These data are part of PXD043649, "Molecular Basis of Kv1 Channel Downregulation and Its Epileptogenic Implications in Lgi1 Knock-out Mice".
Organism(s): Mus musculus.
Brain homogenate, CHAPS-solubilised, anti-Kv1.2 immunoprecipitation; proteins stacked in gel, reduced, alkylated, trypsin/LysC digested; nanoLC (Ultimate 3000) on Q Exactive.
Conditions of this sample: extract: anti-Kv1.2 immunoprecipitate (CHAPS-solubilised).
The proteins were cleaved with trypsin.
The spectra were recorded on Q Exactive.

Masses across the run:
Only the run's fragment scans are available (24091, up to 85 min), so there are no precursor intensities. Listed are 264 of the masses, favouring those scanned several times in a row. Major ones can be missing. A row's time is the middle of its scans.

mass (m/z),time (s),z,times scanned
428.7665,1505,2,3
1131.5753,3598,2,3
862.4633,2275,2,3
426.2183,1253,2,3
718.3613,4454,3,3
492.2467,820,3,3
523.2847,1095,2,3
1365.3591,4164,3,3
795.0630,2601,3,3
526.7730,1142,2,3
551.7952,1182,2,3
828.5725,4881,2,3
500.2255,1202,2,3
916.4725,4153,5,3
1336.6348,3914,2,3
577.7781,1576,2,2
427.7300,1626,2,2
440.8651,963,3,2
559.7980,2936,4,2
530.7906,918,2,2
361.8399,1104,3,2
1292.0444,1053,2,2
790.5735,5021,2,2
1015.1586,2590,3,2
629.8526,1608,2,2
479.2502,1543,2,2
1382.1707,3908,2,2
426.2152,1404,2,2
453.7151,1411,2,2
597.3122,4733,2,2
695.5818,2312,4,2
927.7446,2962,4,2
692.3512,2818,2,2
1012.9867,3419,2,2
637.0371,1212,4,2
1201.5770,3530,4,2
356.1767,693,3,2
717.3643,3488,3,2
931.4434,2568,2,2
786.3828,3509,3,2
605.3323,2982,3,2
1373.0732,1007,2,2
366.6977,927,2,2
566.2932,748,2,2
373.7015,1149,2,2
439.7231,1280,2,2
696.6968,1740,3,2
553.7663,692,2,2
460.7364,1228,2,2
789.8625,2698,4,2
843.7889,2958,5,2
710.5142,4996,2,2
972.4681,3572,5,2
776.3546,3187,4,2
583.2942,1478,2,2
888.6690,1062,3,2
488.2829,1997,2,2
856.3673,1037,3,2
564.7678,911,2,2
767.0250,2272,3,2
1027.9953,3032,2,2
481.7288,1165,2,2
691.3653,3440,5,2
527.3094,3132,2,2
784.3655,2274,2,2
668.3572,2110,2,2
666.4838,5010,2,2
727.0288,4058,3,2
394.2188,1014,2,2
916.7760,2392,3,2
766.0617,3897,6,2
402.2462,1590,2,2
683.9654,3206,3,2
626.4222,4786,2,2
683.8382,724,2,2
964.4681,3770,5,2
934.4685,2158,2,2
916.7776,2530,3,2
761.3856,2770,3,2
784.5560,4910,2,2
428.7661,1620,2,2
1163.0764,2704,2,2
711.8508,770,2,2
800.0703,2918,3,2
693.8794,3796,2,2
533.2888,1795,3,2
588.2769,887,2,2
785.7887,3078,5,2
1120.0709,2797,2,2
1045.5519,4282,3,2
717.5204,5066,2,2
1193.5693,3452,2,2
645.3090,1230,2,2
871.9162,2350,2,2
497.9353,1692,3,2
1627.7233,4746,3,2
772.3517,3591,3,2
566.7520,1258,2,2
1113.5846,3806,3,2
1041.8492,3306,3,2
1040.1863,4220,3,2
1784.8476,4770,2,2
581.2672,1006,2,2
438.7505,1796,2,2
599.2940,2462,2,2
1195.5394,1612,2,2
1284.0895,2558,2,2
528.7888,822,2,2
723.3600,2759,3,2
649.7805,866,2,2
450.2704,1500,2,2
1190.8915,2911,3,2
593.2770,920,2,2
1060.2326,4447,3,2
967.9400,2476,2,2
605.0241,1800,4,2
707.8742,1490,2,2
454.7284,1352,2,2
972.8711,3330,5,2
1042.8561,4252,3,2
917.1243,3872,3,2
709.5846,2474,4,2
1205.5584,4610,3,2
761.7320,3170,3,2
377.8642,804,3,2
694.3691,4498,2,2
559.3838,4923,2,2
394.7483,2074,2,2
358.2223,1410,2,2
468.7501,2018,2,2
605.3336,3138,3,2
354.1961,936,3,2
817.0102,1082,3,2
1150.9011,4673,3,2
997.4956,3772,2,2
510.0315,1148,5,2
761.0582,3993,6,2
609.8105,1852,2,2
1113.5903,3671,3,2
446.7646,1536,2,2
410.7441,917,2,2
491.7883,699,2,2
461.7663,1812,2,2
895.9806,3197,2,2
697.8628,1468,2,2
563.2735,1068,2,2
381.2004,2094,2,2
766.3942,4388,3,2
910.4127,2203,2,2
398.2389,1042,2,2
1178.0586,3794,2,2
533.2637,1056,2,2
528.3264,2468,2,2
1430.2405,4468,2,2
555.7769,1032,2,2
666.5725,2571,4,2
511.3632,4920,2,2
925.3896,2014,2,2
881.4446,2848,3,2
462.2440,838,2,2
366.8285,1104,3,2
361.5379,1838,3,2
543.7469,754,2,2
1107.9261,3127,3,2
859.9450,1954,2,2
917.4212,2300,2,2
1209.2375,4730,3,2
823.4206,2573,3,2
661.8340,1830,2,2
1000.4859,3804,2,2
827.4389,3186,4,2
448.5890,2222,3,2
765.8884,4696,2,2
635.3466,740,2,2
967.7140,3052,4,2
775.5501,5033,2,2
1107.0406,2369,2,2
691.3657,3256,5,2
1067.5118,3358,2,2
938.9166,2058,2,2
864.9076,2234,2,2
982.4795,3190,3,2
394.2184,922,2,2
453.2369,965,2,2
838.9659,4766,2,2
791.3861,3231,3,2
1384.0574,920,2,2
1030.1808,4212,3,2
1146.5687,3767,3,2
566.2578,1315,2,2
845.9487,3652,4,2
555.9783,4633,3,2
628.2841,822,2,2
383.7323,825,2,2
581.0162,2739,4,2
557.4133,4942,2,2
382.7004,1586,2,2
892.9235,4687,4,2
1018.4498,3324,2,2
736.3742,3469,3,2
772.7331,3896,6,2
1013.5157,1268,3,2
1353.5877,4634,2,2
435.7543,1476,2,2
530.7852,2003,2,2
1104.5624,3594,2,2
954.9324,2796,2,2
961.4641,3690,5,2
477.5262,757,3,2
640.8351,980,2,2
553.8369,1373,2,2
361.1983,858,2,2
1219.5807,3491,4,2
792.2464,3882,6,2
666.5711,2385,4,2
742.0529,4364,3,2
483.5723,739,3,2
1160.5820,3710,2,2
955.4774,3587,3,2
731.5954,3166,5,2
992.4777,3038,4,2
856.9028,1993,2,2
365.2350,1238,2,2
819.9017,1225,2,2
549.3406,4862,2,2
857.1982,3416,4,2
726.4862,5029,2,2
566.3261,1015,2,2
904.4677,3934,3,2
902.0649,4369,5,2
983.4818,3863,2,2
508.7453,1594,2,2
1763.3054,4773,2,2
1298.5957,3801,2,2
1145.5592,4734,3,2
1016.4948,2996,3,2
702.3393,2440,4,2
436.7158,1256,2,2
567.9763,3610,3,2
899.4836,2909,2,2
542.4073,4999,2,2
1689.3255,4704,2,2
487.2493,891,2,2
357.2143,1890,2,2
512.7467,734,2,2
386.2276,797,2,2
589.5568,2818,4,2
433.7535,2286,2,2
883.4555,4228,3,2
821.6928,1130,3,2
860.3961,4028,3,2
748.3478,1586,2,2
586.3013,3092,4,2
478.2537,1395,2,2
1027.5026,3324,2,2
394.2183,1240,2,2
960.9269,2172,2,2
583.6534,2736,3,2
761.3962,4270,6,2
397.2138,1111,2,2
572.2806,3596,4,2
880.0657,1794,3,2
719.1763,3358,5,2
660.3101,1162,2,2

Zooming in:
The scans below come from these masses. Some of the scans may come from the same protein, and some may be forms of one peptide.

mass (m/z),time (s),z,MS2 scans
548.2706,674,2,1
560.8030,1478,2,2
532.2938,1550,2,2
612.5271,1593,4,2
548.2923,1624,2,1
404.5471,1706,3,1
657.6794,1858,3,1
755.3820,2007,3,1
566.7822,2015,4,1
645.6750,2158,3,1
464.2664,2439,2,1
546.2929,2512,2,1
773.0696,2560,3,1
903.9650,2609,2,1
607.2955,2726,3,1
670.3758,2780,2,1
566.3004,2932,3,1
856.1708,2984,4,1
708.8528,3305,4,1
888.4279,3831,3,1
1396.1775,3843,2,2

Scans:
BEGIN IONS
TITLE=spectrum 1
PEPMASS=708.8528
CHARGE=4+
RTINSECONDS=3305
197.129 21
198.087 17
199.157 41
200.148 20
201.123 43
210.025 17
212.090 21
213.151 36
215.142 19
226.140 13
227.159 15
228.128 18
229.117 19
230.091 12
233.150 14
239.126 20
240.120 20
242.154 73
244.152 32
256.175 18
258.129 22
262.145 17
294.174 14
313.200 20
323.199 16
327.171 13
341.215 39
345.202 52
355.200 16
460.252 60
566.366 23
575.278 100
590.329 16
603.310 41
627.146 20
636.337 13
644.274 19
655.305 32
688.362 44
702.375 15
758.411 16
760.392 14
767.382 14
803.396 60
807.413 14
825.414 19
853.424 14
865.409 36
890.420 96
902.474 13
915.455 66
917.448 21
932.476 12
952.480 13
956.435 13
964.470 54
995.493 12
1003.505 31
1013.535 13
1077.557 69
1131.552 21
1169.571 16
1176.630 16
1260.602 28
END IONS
Peaks accounted for: 460.25: y(4), 575.28: y(5) +D, 688.36: y(6) +I, 803.40: y(7) +D, 890.42: y(8) +S, 1003.51: y(9) +I, 1260.60: y(11) +EQ, 256.18: y(2)-18
Sequence: GISLNME[+57.0215]QWSQLKEQISDIDDAVR (0.10); alternatively GISLNM[+57.0215]EQWSQLKEQISDIDDAVR (0.05); alternatively GISLNMEQWSQLK[+57.0215]EQISDIDDAVR (0.05); alternatively [+57.0215]-GISLNMEQWSQLKEQISDIDDAVR (0.05); alternatively none of these (0.75)
The doubt is over which residue is modified.
Protein: Activated RNA polymerase II transcriptional coactivator p15 (Sub1, P11031), if the peptide is right

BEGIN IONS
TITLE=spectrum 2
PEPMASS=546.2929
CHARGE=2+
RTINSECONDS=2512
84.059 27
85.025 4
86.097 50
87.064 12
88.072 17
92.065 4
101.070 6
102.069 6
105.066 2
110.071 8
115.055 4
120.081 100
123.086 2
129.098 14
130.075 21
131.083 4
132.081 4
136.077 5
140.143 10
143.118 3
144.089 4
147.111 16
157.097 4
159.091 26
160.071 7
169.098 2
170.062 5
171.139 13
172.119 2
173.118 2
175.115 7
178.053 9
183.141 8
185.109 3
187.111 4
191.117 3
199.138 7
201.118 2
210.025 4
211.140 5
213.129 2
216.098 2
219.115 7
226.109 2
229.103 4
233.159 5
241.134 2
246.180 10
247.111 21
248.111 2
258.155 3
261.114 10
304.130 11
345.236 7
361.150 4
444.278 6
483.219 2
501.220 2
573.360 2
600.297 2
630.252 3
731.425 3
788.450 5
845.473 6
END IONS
Peaks accounted for: 147.11: y(1) +K, 246.18: y(2) +V, 573.36: y(5) +EVV, 731.43: y(7) +GT, 788.45: y(8) +G, 845.47: y(9) +G, 247.11: b(2) +[+27.9949]-AF, 304.13: b(3) +G, 361.15: b(4) +G, 630.25: b(7)-18, 219.12: a(2), 216.10: internal-GGT, 120.08: imm. F
Sequence: [+27.9949]-AFGGGTEVVVK (0.90)

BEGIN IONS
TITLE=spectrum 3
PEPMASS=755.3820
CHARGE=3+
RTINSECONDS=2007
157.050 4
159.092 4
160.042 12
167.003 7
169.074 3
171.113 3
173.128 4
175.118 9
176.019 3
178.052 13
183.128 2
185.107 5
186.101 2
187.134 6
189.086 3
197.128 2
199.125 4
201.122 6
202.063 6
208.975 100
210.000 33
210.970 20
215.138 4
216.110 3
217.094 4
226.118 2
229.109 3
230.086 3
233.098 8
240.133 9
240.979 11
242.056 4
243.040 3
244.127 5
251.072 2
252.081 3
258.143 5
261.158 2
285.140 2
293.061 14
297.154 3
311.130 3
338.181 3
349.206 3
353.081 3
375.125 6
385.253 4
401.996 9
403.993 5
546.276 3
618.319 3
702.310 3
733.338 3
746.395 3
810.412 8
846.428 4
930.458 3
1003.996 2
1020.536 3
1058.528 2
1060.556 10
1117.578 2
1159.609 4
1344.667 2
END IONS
Peaks accounted for: 349.21: y(3) +TTK, 930.46: y(16)^2+, 1004.00: y(17)^2+ +F, 258.14: b(3) +GSL, 240.13: b(3)-18
Sequence: GSLFAC[+57.0215]SVVH[+57.0215]EGLHNHLTTK (0.15); alternatively GSLFAC[+57.0215]SVVHE[+57.0215]GLHNHLTTK (0.10); alternatively GSLFAC[+57.0215]SVVHEGLH[+57.0215]NHLTTK (0.05); alternatively GSLFAC[+57.0215]SVVHEGLHNH[+57.0215]LTTK (0.05); alternatively none of these (0.65)
The doubt is over which residue is modified.
Protein: Ig-like domain-containing protein (Q9D8L4), if the peptide is right

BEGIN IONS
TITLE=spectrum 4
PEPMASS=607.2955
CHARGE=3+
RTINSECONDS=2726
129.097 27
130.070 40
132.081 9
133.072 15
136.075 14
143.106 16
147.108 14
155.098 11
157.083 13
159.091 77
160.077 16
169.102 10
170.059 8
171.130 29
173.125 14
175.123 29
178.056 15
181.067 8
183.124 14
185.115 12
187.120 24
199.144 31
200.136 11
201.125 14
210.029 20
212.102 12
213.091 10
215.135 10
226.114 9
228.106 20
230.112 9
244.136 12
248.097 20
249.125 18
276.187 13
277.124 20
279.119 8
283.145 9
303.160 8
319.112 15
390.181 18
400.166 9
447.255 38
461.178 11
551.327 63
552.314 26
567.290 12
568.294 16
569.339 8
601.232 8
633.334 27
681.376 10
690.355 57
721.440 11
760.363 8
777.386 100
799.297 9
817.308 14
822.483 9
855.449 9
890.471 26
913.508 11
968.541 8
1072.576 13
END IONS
Peaks accounted for: 777.39: y(6), 890.47: y(7) +I, 817.31: b(8), 244.14: y(2)-18, 760.36: y(6)-17, 1072.58: y(9)-18, 799.30: b(8)-18
Sequence: [+42.0106]-GLGTDEDSLIEIIC[+57.0215]SR (0.35); alternatively none of these (0.65)
Protein: Annexin A2 (Anxa2, P07356), if the peptide is right

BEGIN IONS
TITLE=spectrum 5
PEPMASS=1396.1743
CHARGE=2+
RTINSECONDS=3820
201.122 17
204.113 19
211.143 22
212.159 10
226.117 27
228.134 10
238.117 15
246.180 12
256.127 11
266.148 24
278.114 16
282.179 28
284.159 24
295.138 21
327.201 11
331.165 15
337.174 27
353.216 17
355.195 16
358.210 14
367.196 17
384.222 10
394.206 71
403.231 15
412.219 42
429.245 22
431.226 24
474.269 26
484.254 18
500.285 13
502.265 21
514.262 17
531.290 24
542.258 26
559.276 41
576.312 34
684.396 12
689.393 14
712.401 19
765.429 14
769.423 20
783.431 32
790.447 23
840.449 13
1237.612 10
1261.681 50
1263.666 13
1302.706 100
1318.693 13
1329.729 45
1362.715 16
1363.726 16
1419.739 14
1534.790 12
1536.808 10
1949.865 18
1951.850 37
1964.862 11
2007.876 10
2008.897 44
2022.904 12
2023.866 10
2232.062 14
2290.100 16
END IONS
Peaks accounted for: 246.18: y(2) +VK, 576.31: y(5) +GC[+57.0215]L, 689.39: y(6) +L, 790.45: y(7) +T, 1261.68: y(12), 1362.72: y(13) +T, 1534.79: y(14) +D[+57.0215], 2008.90: y(18), 2290.10: y(21) +PLA, 256.13: b(3) +APS, 355.20: b(4) +V, 502.27: b(5) +F, 712.40: b(7) +PL, 783.43: b(8) +A, 238.12: b(3)-18, 484.25: b(5)-18, 765.43: b(8)-18, 228.13: a(3), 327.20: a(4), 474.27: a(5), 266.15: internal-PSV-18, 282.18: internal-PLA, 284.16: internal-PSV, 358.21: internal-FPL, 429.25: internal-FPLA, 431.23: internal-PSVF, 1363.73: y(13) 13C
Sequence: APSVFPLAPC[+57.0215]C[+57.0215]GD[+57.0215]TPSSTVTLGC[+57.0215]LVK (0.30); alternatively [+57.0215]-APSVFPLAPC[+57.0215]C[+57.0215]GDTPSSTVTLGC[+57.0215]LVK (0.05); alternatively none of these (0.65)
The doubt is over which residue is modified.

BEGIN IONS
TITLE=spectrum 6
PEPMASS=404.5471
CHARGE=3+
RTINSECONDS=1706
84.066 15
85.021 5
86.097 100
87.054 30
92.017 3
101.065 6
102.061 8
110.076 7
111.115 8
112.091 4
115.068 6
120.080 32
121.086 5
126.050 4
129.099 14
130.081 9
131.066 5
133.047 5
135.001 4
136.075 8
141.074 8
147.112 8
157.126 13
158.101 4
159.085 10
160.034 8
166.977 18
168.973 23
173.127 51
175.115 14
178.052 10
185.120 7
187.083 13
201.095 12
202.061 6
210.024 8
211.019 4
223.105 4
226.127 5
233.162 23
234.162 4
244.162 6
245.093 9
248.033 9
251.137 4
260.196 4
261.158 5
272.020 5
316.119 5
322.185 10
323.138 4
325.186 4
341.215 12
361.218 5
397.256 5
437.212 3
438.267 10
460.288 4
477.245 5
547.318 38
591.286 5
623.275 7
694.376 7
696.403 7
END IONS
Peaks accounted for: 147.11: y(1) +K, 260.20: y(2) +L, 397.26: y(3) +H, 696.40: y(6) +AEV, 173.13: a(2), 244.16: a(3), 437.21: internal-AEVH, 86.10: imm. L/I
Sequence: SLADEAEVHLK (0.90)
Protein: Growth arrest-specific protein 7 (Gas7, Q60780)

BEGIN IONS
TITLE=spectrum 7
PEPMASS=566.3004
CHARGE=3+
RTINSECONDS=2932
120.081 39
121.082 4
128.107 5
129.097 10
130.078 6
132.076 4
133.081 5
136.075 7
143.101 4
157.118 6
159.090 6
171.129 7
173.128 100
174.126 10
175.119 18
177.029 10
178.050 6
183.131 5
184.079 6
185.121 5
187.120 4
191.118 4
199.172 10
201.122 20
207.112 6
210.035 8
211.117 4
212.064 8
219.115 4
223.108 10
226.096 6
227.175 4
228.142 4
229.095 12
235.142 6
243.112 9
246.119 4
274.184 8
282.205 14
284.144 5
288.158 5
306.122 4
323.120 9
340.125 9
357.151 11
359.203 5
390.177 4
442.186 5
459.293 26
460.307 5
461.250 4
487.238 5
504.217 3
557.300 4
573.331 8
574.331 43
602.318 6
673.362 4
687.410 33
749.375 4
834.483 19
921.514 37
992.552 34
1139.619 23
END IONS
Peaks accounted for: 175.12: y(1) +R, 274.18: y(2) +V, 574.33: y(4) +D[+57.0215]K, 687.41: y(5) +I, 834.48: y(6) +F, 921.51: y(7) +S, 992.55: y(8) +A, 1139.62: y(9) +F, 201.12: b(2) +SL, 557.30: y(4)-17, 173.13: a(2), 191.12: internal-FA-28, 219.12: internal-FA, 120.08: imm. F
Sequence: SLNDKFASFID[+57.0215]KVR (0.55); alternatively SLNDKFASFIDK[+57.0215]VR (0.20); alternatively none of these (0.25)
The doubt is over which residue is modified.
Protein: Keratin, type II cytoskeletal 1 (Krt1, P04104) (or a close relative), a common contaminant, if the peptide is right

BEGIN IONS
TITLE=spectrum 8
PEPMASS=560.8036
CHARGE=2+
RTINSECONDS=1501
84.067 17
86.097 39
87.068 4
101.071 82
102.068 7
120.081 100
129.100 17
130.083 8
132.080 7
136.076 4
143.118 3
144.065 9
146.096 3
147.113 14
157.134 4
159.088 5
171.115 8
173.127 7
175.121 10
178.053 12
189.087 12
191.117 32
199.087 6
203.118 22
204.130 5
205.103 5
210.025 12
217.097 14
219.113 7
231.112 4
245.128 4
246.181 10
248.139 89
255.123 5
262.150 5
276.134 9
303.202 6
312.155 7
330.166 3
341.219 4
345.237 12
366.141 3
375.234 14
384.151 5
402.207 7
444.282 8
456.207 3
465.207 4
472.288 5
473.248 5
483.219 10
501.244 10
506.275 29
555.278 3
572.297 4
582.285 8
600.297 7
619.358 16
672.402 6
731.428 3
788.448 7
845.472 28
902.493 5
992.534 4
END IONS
Peaks accounted for: 147.11: y(1) +K, 246.18: y(2) +V, 731.43: y(6), 788.45: y(7) +G, 845.47: y(8) +G, 902.49: y(9) +G, 219.11: b(2) +AF, 276.13: b(3) +G, 191.12: a(2), 248.14: a(3), 120.08: imm. F
Sequence: AFGGGTE[+57.0215]VVVK (0.35); alternatively AFGGGTEVVVKG (0.25); alternatively [+57.0215]-AFGGGTEVVVK (0.05); alternatively none of these (0.35)

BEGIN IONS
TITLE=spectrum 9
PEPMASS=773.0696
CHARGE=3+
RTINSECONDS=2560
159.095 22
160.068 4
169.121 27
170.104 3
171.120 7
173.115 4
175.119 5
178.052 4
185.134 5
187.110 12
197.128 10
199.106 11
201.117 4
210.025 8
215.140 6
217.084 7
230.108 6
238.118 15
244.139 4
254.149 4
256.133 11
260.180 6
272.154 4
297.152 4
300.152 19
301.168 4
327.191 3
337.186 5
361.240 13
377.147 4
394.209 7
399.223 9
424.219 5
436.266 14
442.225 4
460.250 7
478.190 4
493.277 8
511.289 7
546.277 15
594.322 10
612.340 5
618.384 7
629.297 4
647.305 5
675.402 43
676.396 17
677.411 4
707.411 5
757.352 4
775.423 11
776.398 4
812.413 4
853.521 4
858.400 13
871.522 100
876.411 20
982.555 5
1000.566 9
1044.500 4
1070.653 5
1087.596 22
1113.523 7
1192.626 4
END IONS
Peaks accounted for: 361.24: y(3) +TIK, 618.38: y(6) +GTV, 675.40: y(7) +G, 871.52: y(9) +PV, 436.27: y(9)^2+, 1000.57: y(10) +E, 1087.60: y(11) +S, 300.15: b(3) +ADI, 399.22: b(4) +V, 647.31: b(6) +M[+15.9949]T, 876.41: b(8) +QT, 1044.50: b(10) +PA, 982.56: y(10)-18, 629.30: b(6)-18, 757.35: b(7)-18, 812.41: b(8)-64, 858.40: b(8)-18, 1113.52: b(11)-18, 197.13: internal-PV, 199.11: internal-TP, 215.14: internal-TI, 254.15: internal-PVG, 377.15: internal-M[+15.9949]TQ, 442.23: internal-PASVS, 511.29: internal-PVGGTV
Sequence: ADIVM[+15.9949]TQTPASVSEPVGGTVTIK (0.99)

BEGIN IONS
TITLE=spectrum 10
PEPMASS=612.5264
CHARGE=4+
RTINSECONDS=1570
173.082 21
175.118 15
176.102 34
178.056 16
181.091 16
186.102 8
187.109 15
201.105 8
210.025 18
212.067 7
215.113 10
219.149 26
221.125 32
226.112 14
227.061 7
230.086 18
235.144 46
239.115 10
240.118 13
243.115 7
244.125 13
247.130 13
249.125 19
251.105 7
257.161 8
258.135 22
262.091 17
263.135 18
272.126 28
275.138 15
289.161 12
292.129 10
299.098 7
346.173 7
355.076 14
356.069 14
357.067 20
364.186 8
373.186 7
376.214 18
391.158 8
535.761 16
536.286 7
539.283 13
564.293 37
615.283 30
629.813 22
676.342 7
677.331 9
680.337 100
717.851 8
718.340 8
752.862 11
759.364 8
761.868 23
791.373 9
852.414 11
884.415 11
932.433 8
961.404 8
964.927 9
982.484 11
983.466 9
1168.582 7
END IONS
Peaks accounted for: 376.21: y(3) +TQK, 539.28: y(4) +Y, 676.34: y(5) +H, 1168.58: y(9), 717.85: y(11)^2+ +HE, 791.37: y(12)^2+ +M[+15.9949], 884.42: y(14)^2+ +SV, 272.13: b(3) +GDV, 257.16: y(2)-18, 759.36: y(12)-64^2+, 852.41: y(14)-64^2+, 244.13: a(3)
Sequence: GDVFTC[+57.0215]SVM[+15.9949]HEALH[+57.0215]NHYTQK (0.30); alternatively none of these (0.70)

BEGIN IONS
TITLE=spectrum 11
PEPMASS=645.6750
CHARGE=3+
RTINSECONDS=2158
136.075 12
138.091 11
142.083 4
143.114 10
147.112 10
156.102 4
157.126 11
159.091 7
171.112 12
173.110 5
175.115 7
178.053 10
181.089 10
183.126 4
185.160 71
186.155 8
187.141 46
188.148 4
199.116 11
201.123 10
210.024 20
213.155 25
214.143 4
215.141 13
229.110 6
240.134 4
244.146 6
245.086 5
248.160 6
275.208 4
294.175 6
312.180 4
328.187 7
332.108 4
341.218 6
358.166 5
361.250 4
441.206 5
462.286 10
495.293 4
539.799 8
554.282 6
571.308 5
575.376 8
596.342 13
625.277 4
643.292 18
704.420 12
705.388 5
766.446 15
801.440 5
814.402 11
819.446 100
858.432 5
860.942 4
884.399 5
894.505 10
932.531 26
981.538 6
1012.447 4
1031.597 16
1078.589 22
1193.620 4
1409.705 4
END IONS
Peaks accounted for: 147.11: y(1) +K, 275.21: y(2) +K, 495.29: y(4) +GY, 596.34: y(5) +T, 766.45: y(7) +GI, 894.51: y(9) +GA, 981.54: y(10) +S, 1078.59: y(11) +P, 539.80: y(11)^2+, 1193.62: y(12) +D, 860.94: y(17)^2+, 215.14: b(2) +TL, 187.14: a(2), 332.11: internal-SED, 643.29: internal-PTLSED, 136.08: imm. Y
Sequence: TLPTLSEDPSGAGITGYKK (0.99)
Protein: Transient receptor potential cation channel subfamily V member 2 (Trpv2, Q9WTR1)

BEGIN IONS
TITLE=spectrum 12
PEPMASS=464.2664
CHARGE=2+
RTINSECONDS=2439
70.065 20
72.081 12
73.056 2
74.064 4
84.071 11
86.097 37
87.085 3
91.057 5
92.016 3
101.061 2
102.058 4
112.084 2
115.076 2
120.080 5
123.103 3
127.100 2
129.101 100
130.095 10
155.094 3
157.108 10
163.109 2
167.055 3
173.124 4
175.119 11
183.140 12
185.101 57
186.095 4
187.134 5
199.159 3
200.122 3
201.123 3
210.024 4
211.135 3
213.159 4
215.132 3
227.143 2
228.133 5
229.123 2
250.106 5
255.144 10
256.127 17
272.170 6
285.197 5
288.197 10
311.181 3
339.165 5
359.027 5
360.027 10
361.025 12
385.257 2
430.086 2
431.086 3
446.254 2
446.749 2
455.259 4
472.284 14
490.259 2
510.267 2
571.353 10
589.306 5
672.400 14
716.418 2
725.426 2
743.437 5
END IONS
Peaks accounted for: 175.12: y(1) +R, 272.17: y(2) +P, 385.26: y(3) +L, 472.28: y(4) +S, 228.13: b(2) +[+57.0215]-AV, 157.11: y(1)-18, 255.14: y(2)-17, 455.26: parent-18^2+, 70.07: imm. P, 72.08: imm. V, 86.10: imm. L/I
Sequence: [+57.0215]-AVVESLPR (0.65); alternatively none of these (0.35)
Protein: E3 ubiquitin-protein ligase RNF181 (Rnf181, Q9CY62), if the peptide is right

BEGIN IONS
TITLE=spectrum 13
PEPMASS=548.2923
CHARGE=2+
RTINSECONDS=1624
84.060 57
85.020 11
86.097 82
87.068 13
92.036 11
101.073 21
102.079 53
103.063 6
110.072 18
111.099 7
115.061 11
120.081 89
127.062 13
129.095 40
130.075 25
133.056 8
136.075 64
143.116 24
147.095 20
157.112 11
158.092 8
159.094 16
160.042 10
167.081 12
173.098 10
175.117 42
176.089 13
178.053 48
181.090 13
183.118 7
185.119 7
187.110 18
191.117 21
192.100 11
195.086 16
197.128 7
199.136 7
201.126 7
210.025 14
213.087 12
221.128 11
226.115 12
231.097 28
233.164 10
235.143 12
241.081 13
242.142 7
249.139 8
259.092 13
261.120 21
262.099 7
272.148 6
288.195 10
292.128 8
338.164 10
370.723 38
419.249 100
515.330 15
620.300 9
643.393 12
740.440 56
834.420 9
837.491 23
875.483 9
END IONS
Peaks accounted for: 175.12: y(1) +R, 515.33: y(4) +NLL, 643.39: y(5) +Q, 740.44: y(6) +P, 370.72: y(6)^2+, 837.49: y(7) +P, 419.25: y(7)^2+, 259.09: b(2) +EE, 158.09: y(1)-17, 241.08: b(2)-18, 231.10: a(2), 86.10: imm. L/I
Sequence: EEPPQNLLR (0.99)
Protein: Protein-L-isoaspartate O-methyltransferase domain-containing protein 1 (Pcmtd1, P59913)

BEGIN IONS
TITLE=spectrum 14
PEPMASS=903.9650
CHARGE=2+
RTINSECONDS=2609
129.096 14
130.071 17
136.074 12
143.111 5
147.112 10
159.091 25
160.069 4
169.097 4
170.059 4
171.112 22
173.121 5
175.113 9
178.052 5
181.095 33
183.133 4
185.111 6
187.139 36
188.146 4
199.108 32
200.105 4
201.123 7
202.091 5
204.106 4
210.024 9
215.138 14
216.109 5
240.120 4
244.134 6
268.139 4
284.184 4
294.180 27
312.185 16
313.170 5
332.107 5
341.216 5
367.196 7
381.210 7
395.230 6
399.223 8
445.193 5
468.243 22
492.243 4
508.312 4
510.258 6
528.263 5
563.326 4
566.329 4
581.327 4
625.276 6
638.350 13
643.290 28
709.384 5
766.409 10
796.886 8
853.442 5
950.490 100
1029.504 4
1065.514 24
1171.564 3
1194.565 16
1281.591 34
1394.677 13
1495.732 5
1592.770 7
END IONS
Against scan 11, this peptide measures about 128.09 Da lighter. Recurring here: scan 11's b(2) and y(1). Shifted by that mass: scan 11's y(4) to 367.20 (y(3) here), y(5) to 468.24 (y(4) here), y(7) to 638.35 (y(6) here), y(9) to 766.41 (y(8) here), y(10) to 853.44 (y(9) here).
Peaks accounted for: 147.11: y(1) +K, 367.20: y(3) +GY, 468.24: y(4) +T, 581.33: y(5) +I, 638.35: y(6) +G, 709.38: y(7) +A, 766.41: y(8) +G, 853.44: y(9) +S, 950.49: y(10) +P, 1065.51: y(11) +D, 1194.57: y(12) +E, 1281.59: y(13) +S, 1394.68: y(14) +L, 1495.73: y(15) +T, 1592.77: y(16) +P, 796.89: y(16)^2+, 215.14: b(2) +TL, 294.18: b(3)-18, 395.23: b(4)-18, 508.31: b(5)-18, 171.11: internal-GI, 181.10: internal-PT-18, 199.11: internal-PT, 201.12: internal-LS, 332.11: internal-SED, 399.22: internal-PTLS, 445.19: internal-LSED, 528.26: internal-PTLSE, 643.29: internal-PTLSED, 136.07: imm. Y
Sequence: TLPTLSEDPSGAGITGYK (0.99)
Protein: Transient receptor potential cation channel subfamily V member 2 (Trpv2, Q9WTR1)

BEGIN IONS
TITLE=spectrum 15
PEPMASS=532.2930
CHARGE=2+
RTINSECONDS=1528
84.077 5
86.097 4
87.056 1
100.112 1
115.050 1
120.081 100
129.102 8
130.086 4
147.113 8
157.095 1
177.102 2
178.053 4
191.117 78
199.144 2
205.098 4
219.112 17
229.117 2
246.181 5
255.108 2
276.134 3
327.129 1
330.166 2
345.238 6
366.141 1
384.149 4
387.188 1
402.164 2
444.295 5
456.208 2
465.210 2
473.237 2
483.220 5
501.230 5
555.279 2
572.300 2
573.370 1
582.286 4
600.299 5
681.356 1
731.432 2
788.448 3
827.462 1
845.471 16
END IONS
Against scan 2, the neutral mass is about 28.00 Da lighter. Shared peaks include scan 2's y(1), y(2), y(7), y(8) and y(9). Shifted by that mass: that scan's b(2) to 219.11, b(3) to 276.13.
Peaks accounted for: 147.11: y(1) +K, 246.18: y(2) +V, 731.43: y(7), 788.45: y(8) +G, 845.47: y(9) +G, 219.11: b(2) +AF, 276.13: b(3) +G, 129.10: y(1)-18, 130.09: y(1)-17, 827.46: y(9)-18, 191.12: a(2), 87.06: internal-GG-28, 115.05: internal-GG, 177.10: internal-FG-28, 199.14: internal-VV, 205.10: internal-FG, 229.12: internal-EV, 330.17: internal-TEV, 387.19: internal-GTEV, 120.08: imm. F
Sequence: AFGGGTEVVVK (0.99)

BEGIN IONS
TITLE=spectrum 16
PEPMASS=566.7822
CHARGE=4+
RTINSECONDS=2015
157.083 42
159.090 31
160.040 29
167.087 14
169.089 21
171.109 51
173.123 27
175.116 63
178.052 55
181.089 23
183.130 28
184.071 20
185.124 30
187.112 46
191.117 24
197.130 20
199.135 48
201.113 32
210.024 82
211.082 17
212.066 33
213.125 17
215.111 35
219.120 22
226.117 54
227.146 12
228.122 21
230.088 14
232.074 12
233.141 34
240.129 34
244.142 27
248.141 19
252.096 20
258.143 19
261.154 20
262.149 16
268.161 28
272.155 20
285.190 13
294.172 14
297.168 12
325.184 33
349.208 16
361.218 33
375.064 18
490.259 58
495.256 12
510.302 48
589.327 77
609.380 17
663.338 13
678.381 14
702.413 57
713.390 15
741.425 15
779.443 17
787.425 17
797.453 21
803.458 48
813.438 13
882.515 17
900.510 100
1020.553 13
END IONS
Peaks accounted for: 349.21: y(3) +TTK, 713.39: y(6) +NHL, 1020.55: y(9) +GLH, 258.14: b(3) +GSL, 663.34: y(11)-18^2+
Sequence: GSLFAC[+57.0215]SVVH[+57.0215]EGLHNHLTTK (0.15); alternatively GSLFAC[+57.0215]SVVHE[+57.0215]GLHNHLTTK (0.10); alternatively none of these (0.75)
The doubt is over which residue is modified.
Protein: Ig-like domain-containing protein (Q9D8L4), if the peptide is right

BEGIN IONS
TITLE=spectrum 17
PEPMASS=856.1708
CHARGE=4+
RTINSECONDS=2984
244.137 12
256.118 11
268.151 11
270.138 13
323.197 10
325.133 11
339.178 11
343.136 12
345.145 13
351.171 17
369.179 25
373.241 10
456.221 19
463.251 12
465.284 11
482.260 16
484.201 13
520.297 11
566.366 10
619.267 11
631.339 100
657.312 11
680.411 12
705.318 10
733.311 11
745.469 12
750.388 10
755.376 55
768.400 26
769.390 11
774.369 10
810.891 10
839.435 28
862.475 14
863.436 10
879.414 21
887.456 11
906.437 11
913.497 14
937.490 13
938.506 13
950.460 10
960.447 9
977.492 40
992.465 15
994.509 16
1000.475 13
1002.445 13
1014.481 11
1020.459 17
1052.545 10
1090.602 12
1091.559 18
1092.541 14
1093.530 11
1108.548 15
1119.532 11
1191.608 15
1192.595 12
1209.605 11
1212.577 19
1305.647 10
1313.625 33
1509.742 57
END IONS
Peaks accounted for: 463.25: y(4), 631.34: y(6) +PA, 768.40: y(7) +H, 839.44: y(8) +A, 938.51: y(9) +V, 1052.55: y(10) +N, 1212.58: y(11) +C[+57.0215], 1313.63: y(12) +T, 657.31: y(12)^2+, 1509.74: y(14) +PV, 755.38: y(14)^2+, 906.44: y(17)^2+ +SSQ, 1000.48: y(19)^2+ +TS, 1093.53: y(21)^2+ +SV, 1192.60: y(23)^2+ +VV, 750.39: y(7)-18, 810.89: y(15)-17^2+, 484.20: b(5)-17, 733.31: b(7)-18, 1020.46: b(10)-18, 1119.53: b(11)-18
Sequence: [+27.9949]-QSSGLYSLSSVVSVTSSSQPVTC[+57.0215]NVAHPATNTK (0.15); alternatively QS[+27.9949]SGLYSLSSVVSVTSSSQPVTC[+57.0215]NVAHPATNTK (0.05); alternatively QSS[+27.9949]GLYSLSSVVSVTSSSQPVTC[+57.0215]NVAHPATNTK (0.05); alternatively none of these (0.75)
The doubt is over which residue is modified.

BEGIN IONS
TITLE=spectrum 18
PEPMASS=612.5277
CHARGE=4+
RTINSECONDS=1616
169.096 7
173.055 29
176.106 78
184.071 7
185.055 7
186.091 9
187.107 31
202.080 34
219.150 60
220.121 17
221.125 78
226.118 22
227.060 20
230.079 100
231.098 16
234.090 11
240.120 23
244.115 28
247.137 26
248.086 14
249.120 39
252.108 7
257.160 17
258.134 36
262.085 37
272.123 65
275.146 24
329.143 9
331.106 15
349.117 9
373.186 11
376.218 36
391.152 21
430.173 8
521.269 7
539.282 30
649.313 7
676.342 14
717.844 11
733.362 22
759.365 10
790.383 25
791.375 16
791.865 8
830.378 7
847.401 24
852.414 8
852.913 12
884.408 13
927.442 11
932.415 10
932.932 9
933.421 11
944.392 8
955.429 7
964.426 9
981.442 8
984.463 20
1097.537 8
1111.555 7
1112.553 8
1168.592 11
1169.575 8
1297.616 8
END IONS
Peaks accounted for: 376.22: y(3) +TQK, 539.28: y(4) +Y, 733.36: y(5) +H[+57.0215], 847.40: y(6) +N, 984.46: y(7) +H, 1097.54: y(8) +L, 1168.59: y(9) +A, 1297.62: y(10) +E, 649.31: y(10)^2+, 717.84: y(11)^2+ +H, 791.38: y(12)^2+ +M[+15.9949], 884.41: y(14)^2+ +SV, 964.43: y(15)^2+ +C[+57.0215], 173.06: b(2) +GD, 272.12: b(3) +V, 257.16: y(2)-18, 521.27: y(4)-18, 830.38: y(6)-17, 759.37: y(12)-64^2+, 852.41: y(14)-64^2+, 955.43: y(15)-18^2+, 331.11: internal-TC[+57.0215]S-18, 349.12: internal-TC[+57.0215]S, 852.91: y(14)-64^2+ 13C
Sequence: GDVFTC[+57.0215]SVM[+15.9949]HEALHNH[+57.0215]YTQK (0.65); alternatively GDVFTC[+57.0215]SVM[+15.9949]HEALH[+57.0215]NHYTQK (0.10); alternatively none of these (0.25)
The doubt is over which residue is modified.

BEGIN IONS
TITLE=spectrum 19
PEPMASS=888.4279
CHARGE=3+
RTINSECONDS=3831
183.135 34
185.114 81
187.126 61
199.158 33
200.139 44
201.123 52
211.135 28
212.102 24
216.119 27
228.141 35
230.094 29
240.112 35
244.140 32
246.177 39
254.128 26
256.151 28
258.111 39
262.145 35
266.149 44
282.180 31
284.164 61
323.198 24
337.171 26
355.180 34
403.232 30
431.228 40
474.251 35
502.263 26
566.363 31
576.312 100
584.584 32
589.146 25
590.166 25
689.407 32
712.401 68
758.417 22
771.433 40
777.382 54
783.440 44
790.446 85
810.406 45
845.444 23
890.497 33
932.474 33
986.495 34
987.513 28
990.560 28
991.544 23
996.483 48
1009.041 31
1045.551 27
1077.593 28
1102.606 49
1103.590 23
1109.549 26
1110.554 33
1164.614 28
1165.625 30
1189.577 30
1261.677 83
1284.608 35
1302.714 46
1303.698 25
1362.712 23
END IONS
Peaks accounted for: 246.18: y(2) +VK, 576.31: y(5) +GC[+57.0215]L, 689.41: y(6) +L, 790.45: y(7) +T, 990.56: y(9) +TV, 1077.59: y(10) +S, 1164.61: y(11) +S, 1261.68: y(12) +P, 1362.71: y(13) +T, 284.16: b(3) +PSV, 431.23: b(4) +F, 712.40: b(7) +PLA, 502.26: y(4)-17, 266.15: b(3)-18, 403.23: a(4), 282.18: internal-PLA, 590.17: internal-PC[+57.0215]C[+57.0215]GD, 1165.63: y(11) 13C
Sequence: PSVFPLAPC[+57.0215]C[+57.0215]GDTPSSTVTLGC[+57.0215]LVK (0.99)

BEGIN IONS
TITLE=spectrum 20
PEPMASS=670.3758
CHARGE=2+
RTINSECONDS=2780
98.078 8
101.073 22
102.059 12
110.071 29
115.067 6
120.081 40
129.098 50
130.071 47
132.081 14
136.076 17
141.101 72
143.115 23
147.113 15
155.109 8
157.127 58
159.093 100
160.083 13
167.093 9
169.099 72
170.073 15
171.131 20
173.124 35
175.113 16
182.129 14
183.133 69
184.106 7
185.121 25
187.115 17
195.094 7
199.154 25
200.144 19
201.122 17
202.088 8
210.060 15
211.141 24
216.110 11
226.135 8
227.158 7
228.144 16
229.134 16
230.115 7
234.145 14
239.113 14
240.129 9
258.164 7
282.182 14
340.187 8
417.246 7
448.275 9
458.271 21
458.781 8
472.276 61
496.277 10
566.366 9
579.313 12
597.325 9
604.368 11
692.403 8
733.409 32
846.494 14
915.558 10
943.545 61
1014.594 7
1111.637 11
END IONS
Peaks accounted for: 147.11: y(1) +K, 234.15: y(2) +S, 448.28: y(4) +TI, 604.37: y(5) +R, 733.41: y(6) +E, 846.49: y(7) +I, 943.55: y(8) +P, 472.28: y(8)^2+, 1014.59: y(9) +A, 1111.64: y(10) +P, 597.33: b(11)^2+, 201.12: a(2)
Sequence: DLPAPIERTISK (0.99)
Protein: Immunoglobulin heavy constant gamma 2A (Ighg2a, P01865) (or a close relative)

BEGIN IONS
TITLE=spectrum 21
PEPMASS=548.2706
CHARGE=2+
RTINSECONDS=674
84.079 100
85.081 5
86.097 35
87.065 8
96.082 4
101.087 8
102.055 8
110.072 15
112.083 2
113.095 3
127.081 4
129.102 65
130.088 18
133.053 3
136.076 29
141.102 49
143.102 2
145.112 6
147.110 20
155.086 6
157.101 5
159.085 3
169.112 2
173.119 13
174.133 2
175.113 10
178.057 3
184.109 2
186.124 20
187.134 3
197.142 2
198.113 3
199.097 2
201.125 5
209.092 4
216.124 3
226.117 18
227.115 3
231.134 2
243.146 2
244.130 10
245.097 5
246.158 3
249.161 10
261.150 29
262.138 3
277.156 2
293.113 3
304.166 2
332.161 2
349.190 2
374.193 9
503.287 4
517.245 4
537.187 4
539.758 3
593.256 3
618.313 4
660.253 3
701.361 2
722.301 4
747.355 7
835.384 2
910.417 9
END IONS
Peaks accounted for: 147.11: y(1) +K, 503.29: y(4) +EIN, 618.31: y(5) +D, 747.36: y(6) +E, 910.42: y(7) +Y, 186.12: b(2) +GK, 349.19: b(3) +Y, 593.26: b(5) +ED, 722.30: b(6) +E, 835.38: b(7) +I, 129.10: y(1)-18, 130.09: y(1)-17, 243.15: y(2)-18, 244.13: y(2)-17, 332.16: b(3)-17, 539.76: parent-17^2+, 537.19: internal-YEDE, 86.10: imm. L/I, 102.06: imm. E, 136.08: imm. Y
Sequence: GKYEDEINK (0.99)
Protein: Predicted pseudogene 5478 (Gm5478, A0A2R8VHP3)

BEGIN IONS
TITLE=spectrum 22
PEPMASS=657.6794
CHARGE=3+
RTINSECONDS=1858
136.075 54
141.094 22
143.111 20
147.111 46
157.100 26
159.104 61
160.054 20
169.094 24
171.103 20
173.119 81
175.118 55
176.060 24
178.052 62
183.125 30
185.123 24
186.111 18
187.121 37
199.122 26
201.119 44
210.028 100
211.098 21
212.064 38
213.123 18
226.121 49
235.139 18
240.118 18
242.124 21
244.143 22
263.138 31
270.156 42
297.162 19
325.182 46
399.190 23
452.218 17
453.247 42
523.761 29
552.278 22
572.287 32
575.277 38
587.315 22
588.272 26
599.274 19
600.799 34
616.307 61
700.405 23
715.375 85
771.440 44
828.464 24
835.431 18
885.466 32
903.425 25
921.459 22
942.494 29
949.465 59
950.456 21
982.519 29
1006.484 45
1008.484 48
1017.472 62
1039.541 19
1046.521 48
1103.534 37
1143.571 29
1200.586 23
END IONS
Peaks accounted for: none
Sequence: no reliable match

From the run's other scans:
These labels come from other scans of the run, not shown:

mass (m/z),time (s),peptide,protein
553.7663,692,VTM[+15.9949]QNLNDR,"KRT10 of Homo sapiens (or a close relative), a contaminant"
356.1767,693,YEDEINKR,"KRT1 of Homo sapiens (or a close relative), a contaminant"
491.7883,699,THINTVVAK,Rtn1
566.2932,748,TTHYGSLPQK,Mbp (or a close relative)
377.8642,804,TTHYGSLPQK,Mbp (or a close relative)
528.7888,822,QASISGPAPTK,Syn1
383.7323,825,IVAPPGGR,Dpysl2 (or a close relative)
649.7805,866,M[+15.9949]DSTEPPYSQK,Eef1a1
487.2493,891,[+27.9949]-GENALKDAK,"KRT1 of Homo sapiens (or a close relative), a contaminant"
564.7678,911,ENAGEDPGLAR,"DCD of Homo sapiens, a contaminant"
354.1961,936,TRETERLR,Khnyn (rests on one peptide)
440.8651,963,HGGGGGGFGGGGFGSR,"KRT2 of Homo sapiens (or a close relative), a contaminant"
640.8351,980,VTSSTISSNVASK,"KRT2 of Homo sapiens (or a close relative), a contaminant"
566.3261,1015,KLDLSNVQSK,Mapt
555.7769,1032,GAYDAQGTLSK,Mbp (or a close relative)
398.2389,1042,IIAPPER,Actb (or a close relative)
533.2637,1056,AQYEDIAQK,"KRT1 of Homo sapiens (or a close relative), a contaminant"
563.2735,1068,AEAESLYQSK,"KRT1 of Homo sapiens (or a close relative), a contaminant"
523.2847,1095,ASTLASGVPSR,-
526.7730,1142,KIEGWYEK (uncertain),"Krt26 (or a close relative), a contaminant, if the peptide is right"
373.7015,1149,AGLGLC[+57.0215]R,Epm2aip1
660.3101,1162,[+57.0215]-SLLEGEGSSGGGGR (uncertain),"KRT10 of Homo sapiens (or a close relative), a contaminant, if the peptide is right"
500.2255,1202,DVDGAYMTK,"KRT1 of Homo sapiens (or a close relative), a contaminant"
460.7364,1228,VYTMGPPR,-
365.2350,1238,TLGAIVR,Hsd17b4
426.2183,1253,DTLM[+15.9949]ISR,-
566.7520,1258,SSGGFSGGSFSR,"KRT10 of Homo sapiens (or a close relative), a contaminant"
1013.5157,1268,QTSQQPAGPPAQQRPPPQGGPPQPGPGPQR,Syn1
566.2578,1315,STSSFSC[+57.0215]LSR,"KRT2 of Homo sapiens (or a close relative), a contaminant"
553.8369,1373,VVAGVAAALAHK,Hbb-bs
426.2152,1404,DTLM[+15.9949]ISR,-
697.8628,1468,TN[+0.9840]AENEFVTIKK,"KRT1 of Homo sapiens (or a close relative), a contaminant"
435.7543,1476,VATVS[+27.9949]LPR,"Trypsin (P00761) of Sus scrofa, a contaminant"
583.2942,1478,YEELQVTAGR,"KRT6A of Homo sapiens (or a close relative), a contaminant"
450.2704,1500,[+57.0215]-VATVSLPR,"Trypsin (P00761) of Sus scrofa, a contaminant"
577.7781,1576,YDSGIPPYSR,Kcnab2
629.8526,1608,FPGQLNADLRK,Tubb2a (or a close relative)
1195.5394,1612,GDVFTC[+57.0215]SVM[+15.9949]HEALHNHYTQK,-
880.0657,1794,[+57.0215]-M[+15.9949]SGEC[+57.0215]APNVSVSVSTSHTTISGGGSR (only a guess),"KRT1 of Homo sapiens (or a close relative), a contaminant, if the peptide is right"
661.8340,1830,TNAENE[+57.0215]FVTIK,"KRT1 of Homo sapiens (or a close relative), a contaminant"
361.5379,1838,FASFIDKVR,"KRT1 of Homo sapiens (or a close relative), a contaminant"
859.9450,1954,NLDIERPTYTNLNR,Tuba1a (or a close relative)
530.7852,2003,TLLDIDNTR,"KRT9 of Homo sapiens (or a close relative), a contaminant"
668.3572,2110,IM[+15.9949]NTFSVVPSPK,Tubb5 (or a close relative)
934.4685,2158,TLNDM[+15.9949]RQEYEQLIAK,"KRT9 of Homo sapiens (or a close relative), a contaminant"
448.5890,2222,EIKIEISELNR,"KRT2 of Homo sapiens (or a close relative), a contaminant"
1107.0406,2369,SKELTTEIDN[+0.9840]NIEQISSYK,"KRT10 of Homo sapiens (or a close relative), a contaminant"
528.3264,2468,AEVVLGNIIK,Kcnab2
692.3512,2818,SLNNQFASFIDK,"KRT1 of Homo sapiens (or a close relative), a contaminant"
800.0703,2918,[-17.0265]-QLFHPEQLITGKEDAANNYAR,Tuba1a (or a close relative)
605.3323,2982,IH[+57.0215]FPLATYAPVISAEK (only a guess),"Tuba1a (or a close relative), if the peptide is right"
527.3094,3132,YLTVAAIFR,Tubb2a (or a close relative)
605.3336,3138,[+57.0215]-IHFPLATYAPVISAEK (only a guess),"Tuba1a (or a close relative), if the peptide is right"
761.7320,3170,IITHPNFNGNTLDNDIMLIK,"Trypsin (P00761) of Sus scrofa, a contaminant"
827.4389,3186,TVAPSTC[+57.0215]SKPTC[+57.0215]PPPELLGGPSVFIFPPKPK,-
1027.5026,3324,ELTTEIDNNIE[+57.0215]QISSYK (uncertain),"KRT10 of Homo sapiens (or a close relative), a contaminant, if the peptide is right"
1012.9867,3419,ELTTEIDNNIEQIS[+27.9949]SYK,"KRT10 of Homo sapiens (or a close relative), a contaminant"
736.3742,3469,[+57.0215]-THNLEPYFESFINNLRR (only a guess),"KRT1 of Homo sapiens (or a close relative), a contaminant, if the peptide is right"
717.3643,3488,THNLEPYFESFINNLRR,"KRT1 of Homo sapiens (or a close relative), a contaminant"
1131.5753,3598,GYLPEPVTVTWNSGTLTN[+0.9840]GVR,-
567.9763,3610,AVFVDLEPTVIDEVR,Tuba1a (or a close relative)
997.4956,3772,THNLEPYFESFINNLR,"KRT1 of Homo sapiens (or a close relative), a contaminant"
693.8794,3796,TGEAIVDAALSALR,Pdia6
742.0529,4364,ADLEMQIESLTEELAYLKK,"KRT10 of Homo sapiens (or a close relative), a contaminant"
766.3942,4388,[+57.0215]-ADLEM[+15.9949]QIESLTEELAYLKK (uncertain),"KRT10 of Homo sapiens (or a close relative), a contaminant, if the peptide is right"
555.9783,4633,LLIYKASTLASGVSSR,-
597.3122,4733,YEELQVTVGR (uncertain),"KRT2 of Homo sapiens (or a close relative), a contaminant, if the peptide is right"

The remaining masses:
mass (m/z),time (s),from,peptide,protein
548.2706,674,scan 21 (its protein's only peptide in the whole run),GKYEDEINK,Predicted pseudogene 5478 (A0A2R8VHP3) (rests on one peptide)
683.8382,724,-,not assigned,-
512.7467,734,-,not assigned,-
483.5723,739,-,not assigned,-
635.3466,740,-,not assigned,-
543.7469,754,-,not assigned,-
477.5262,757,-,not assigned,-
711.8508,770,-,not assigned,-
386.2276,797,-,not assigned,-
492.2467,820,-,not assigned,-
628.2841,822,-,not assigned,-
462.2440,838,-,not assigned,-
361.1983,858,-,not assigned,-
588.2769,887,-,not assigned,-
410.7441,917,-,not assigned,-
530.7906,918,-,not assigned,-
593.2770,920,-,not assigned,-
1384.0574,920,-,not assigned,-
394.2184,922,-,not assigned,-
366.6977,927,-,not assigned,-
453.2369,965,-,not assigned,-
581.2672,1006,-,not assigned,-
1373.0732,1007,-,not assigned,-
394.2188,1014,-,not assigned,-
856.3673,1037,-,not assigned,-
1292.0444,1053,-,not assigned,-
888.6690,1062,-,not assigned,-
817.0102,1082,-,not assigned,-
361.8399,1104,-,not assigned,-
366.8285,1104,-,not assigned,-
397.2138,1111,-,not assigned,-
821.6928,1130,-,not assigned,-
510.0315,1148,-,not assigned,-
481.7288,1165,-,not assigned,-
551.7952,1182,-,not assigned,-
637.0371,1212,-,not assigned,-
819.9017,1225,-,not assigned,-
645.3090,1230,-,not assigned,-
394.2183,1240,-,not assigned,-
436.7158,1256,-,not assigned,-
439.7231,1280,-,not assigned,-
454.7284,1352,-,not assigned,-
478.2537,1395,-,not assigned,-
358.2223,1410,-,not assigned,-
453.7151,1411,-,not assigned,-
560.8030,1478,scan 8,AFGGGTE[+57.0215]VVVK (only a guess),-
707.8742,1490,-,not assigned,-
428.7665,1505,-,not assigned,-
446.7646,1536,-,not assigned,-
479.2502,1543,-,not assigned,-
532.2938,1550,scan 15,AFGGGTEVVVK,-
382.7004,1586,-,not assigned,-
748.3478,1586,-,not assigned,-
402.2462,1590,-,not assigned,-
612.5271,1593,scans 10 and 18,GDVFTC[+57.0215]SVM[+15.9949]HEALHNH[+57.0215]YTQK (uncertain),-
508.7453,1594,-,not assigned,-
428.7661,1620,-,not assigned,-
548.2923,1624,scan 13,EEPPQNLLR,Pcmtd1
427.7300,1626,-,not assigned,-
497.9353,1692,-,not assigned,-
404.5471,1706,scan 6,SLADEAEVHLK,Gas7
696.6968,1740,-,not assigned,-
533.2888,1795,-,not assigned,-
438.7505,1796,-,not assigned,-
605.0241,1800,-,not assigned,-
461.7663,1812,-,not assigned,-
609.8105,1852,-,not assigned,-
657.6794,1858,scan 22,not assigned,-
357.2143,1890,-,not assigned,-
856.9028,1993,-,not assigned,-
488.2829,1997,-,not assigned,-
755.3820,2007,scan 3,GSLFAC[+57.0215]SVVH[+57.0215]EGLHNHLTTK (only a guess),"Ig-like domain-containing protein (Q9D8L4), if the peptide is right"
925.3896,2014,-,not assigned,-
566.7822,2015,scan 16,GSLFAC[+57.0215]SVVH[+57.0215]EGLHNHLTTK (only a guess),"Ig-like domain-containing protein (Q9D8L4), if the peptide is right"
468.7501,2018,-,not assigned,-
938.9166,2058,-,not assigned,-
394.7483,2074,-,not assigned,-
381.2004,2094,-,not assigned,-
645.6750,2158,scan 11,TLPTLSEDPSGAGITGYKK,Trpv2
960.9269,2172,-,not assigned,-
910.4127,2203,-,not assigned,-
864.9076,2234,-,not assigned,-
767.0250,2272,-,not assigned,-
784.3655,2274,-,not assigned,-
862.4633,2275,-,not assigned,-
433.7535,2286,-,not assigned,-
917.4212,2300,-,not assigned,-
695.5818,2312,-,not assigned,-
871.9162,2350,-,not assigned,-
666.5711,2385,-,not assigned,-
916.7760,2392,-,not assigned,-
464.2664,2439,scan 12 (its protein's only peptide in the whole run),[+57.0215]-AVVESLPR (uncertain),"Rnf181, if the peptide is right (rests on one peptide)"
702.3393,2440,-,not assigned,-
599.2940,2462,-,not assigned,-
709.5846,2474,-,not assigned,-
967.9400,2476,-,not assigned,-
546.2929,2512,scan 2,[+27.9949]-AFGGGTEVVVK,-
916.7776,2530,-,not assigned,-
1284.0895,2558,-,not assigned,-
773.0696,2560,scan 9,ADIVM[+15.9949]TQTPASVSEPVGGTVTIK,-
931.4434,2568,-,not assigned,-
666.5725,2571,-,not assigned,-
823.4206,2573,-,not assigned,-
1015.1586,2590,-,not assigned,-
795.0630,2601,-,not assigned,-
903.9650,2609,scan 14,TLPTLSEDPSGAGITGYK,Trpv2
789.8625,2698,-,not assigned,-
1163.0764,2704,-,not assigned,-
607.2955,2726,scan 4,[+42.0106]-GLGTDEDSLIEIIC[+57.0215]SR (only a guess),"Anxa2, if the peptide is right"
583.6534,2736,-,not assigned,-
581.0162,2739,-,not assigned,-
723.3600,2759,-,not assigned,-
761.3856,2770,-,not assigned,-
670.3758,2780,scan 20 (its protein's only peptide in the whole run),DLPAPIERTISK,Ighg2a (or a close relative) (rests on one peptide)
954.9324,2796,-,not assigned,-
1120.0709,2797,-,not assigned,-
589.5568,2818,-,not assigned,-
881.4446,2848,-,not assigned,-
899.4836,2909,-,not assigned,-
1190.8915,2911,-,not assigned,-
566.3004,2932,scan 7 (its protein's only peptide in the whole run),SLNDKFASFID[+57.0215]KVR (uncertain),"Krt1 (or a close relative), a contaminant, if the peptide is right (rests on one peptide)"
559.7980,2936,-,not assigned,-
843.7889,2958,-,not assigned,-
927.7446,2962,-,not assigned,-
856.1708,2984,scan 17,[+27.9949]-QSSGLYSLSSVVSVTSSSQPVTC[+57.0215]NVAHPATNTK (only a guess),-
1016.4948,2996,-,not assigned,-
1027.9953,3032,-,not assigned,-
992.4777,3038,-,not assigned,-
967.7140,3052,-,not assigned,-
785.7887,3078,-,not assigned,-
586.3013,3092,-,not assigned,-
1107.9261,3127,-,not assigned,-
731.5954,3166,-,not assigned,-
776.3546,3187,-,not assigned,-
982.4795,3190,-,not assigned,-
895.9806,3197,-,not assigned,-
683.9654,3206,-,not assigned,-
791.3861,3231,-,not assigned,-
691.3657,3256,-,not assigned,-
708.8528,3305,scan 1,GISLNME[+57.0215]QWSQLKEQISDIDDAVR (only a guess),"Sub1, if the peptide is right"
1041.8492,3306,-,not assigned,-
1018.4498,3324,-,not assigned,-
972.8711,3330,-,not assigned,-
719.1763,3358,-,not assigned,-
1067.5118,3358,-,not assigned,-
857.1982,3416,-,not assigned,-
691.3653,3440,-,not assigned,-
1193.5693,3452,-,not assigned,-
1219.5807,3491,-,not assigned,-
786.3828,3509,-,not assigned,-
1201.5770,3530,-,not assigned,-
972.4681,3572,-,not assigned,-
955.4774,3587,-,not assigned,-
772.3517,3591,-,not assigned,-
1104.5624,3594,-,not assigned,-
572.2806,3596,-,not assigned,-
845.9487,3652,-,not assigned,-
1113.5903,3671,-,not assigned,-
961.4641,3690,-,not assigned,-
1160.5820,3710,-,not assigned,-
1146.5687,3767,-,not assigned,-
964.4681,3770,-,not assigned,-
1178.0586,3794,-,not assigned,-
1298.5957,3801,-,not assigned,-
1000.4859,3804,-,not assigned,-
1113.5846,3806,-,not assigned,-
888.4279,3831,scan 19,PSVFPLAPC[+57.0215]C[+57.0215]GDTPSSTVTLGC[+57.0215]LVK,-
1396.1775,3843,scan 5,APSVFPLAPC[+57.0215]C[+57.0215]GD[+57.0215]TPSSTVTLGC[+57.0215]LVK (only a guess),-
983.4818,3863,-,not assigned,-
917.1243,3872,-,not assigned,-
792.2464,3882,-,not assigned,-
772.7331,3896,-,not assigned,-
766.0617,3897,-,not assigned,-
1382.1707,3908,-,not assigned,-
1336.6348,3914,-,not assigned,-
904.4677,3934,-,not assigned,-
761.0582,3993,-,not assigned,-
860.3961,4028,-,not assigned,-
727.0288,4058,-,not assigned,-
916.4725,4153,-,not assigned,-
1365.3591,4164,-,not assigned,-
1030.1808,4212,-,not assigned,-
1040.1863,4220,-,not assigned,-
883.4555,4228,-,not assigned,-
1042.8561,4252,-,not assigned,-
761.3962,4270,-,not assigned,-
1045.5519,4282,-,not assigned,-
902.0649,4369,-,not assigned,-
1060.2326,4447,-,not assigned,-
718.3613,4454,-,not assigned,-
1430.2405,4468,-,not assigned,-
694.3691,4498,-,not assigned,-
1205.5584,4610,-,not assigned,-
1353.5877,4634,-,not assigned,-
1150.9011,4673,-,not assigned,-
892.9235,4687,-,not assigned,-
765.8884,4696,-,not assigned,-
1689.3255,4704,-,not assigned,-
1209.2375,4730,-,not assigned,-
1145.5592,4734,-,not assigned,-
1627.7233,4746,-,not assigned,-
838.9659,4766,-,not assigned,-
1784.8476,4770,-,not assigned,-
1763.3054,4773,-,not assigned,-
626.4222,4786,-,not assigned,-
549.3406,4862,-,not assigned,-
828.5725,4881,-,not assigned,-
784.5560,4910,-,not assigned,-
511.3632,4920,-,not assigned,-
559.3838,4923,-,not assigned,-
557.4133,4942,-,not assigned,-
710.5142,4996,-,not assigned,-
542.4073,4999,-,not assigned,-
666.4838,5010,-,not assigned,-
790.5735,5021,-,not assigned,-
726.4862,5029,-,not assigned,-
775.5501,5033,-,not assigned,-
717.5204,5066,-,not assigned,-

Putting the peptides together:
- Scans 11 and 14: 2 peptides of Transient receptor potential cation channel subfamily V member 2 (Trpv2, Q9WTR1). These scans cover residues 713-731 of its 756 residues.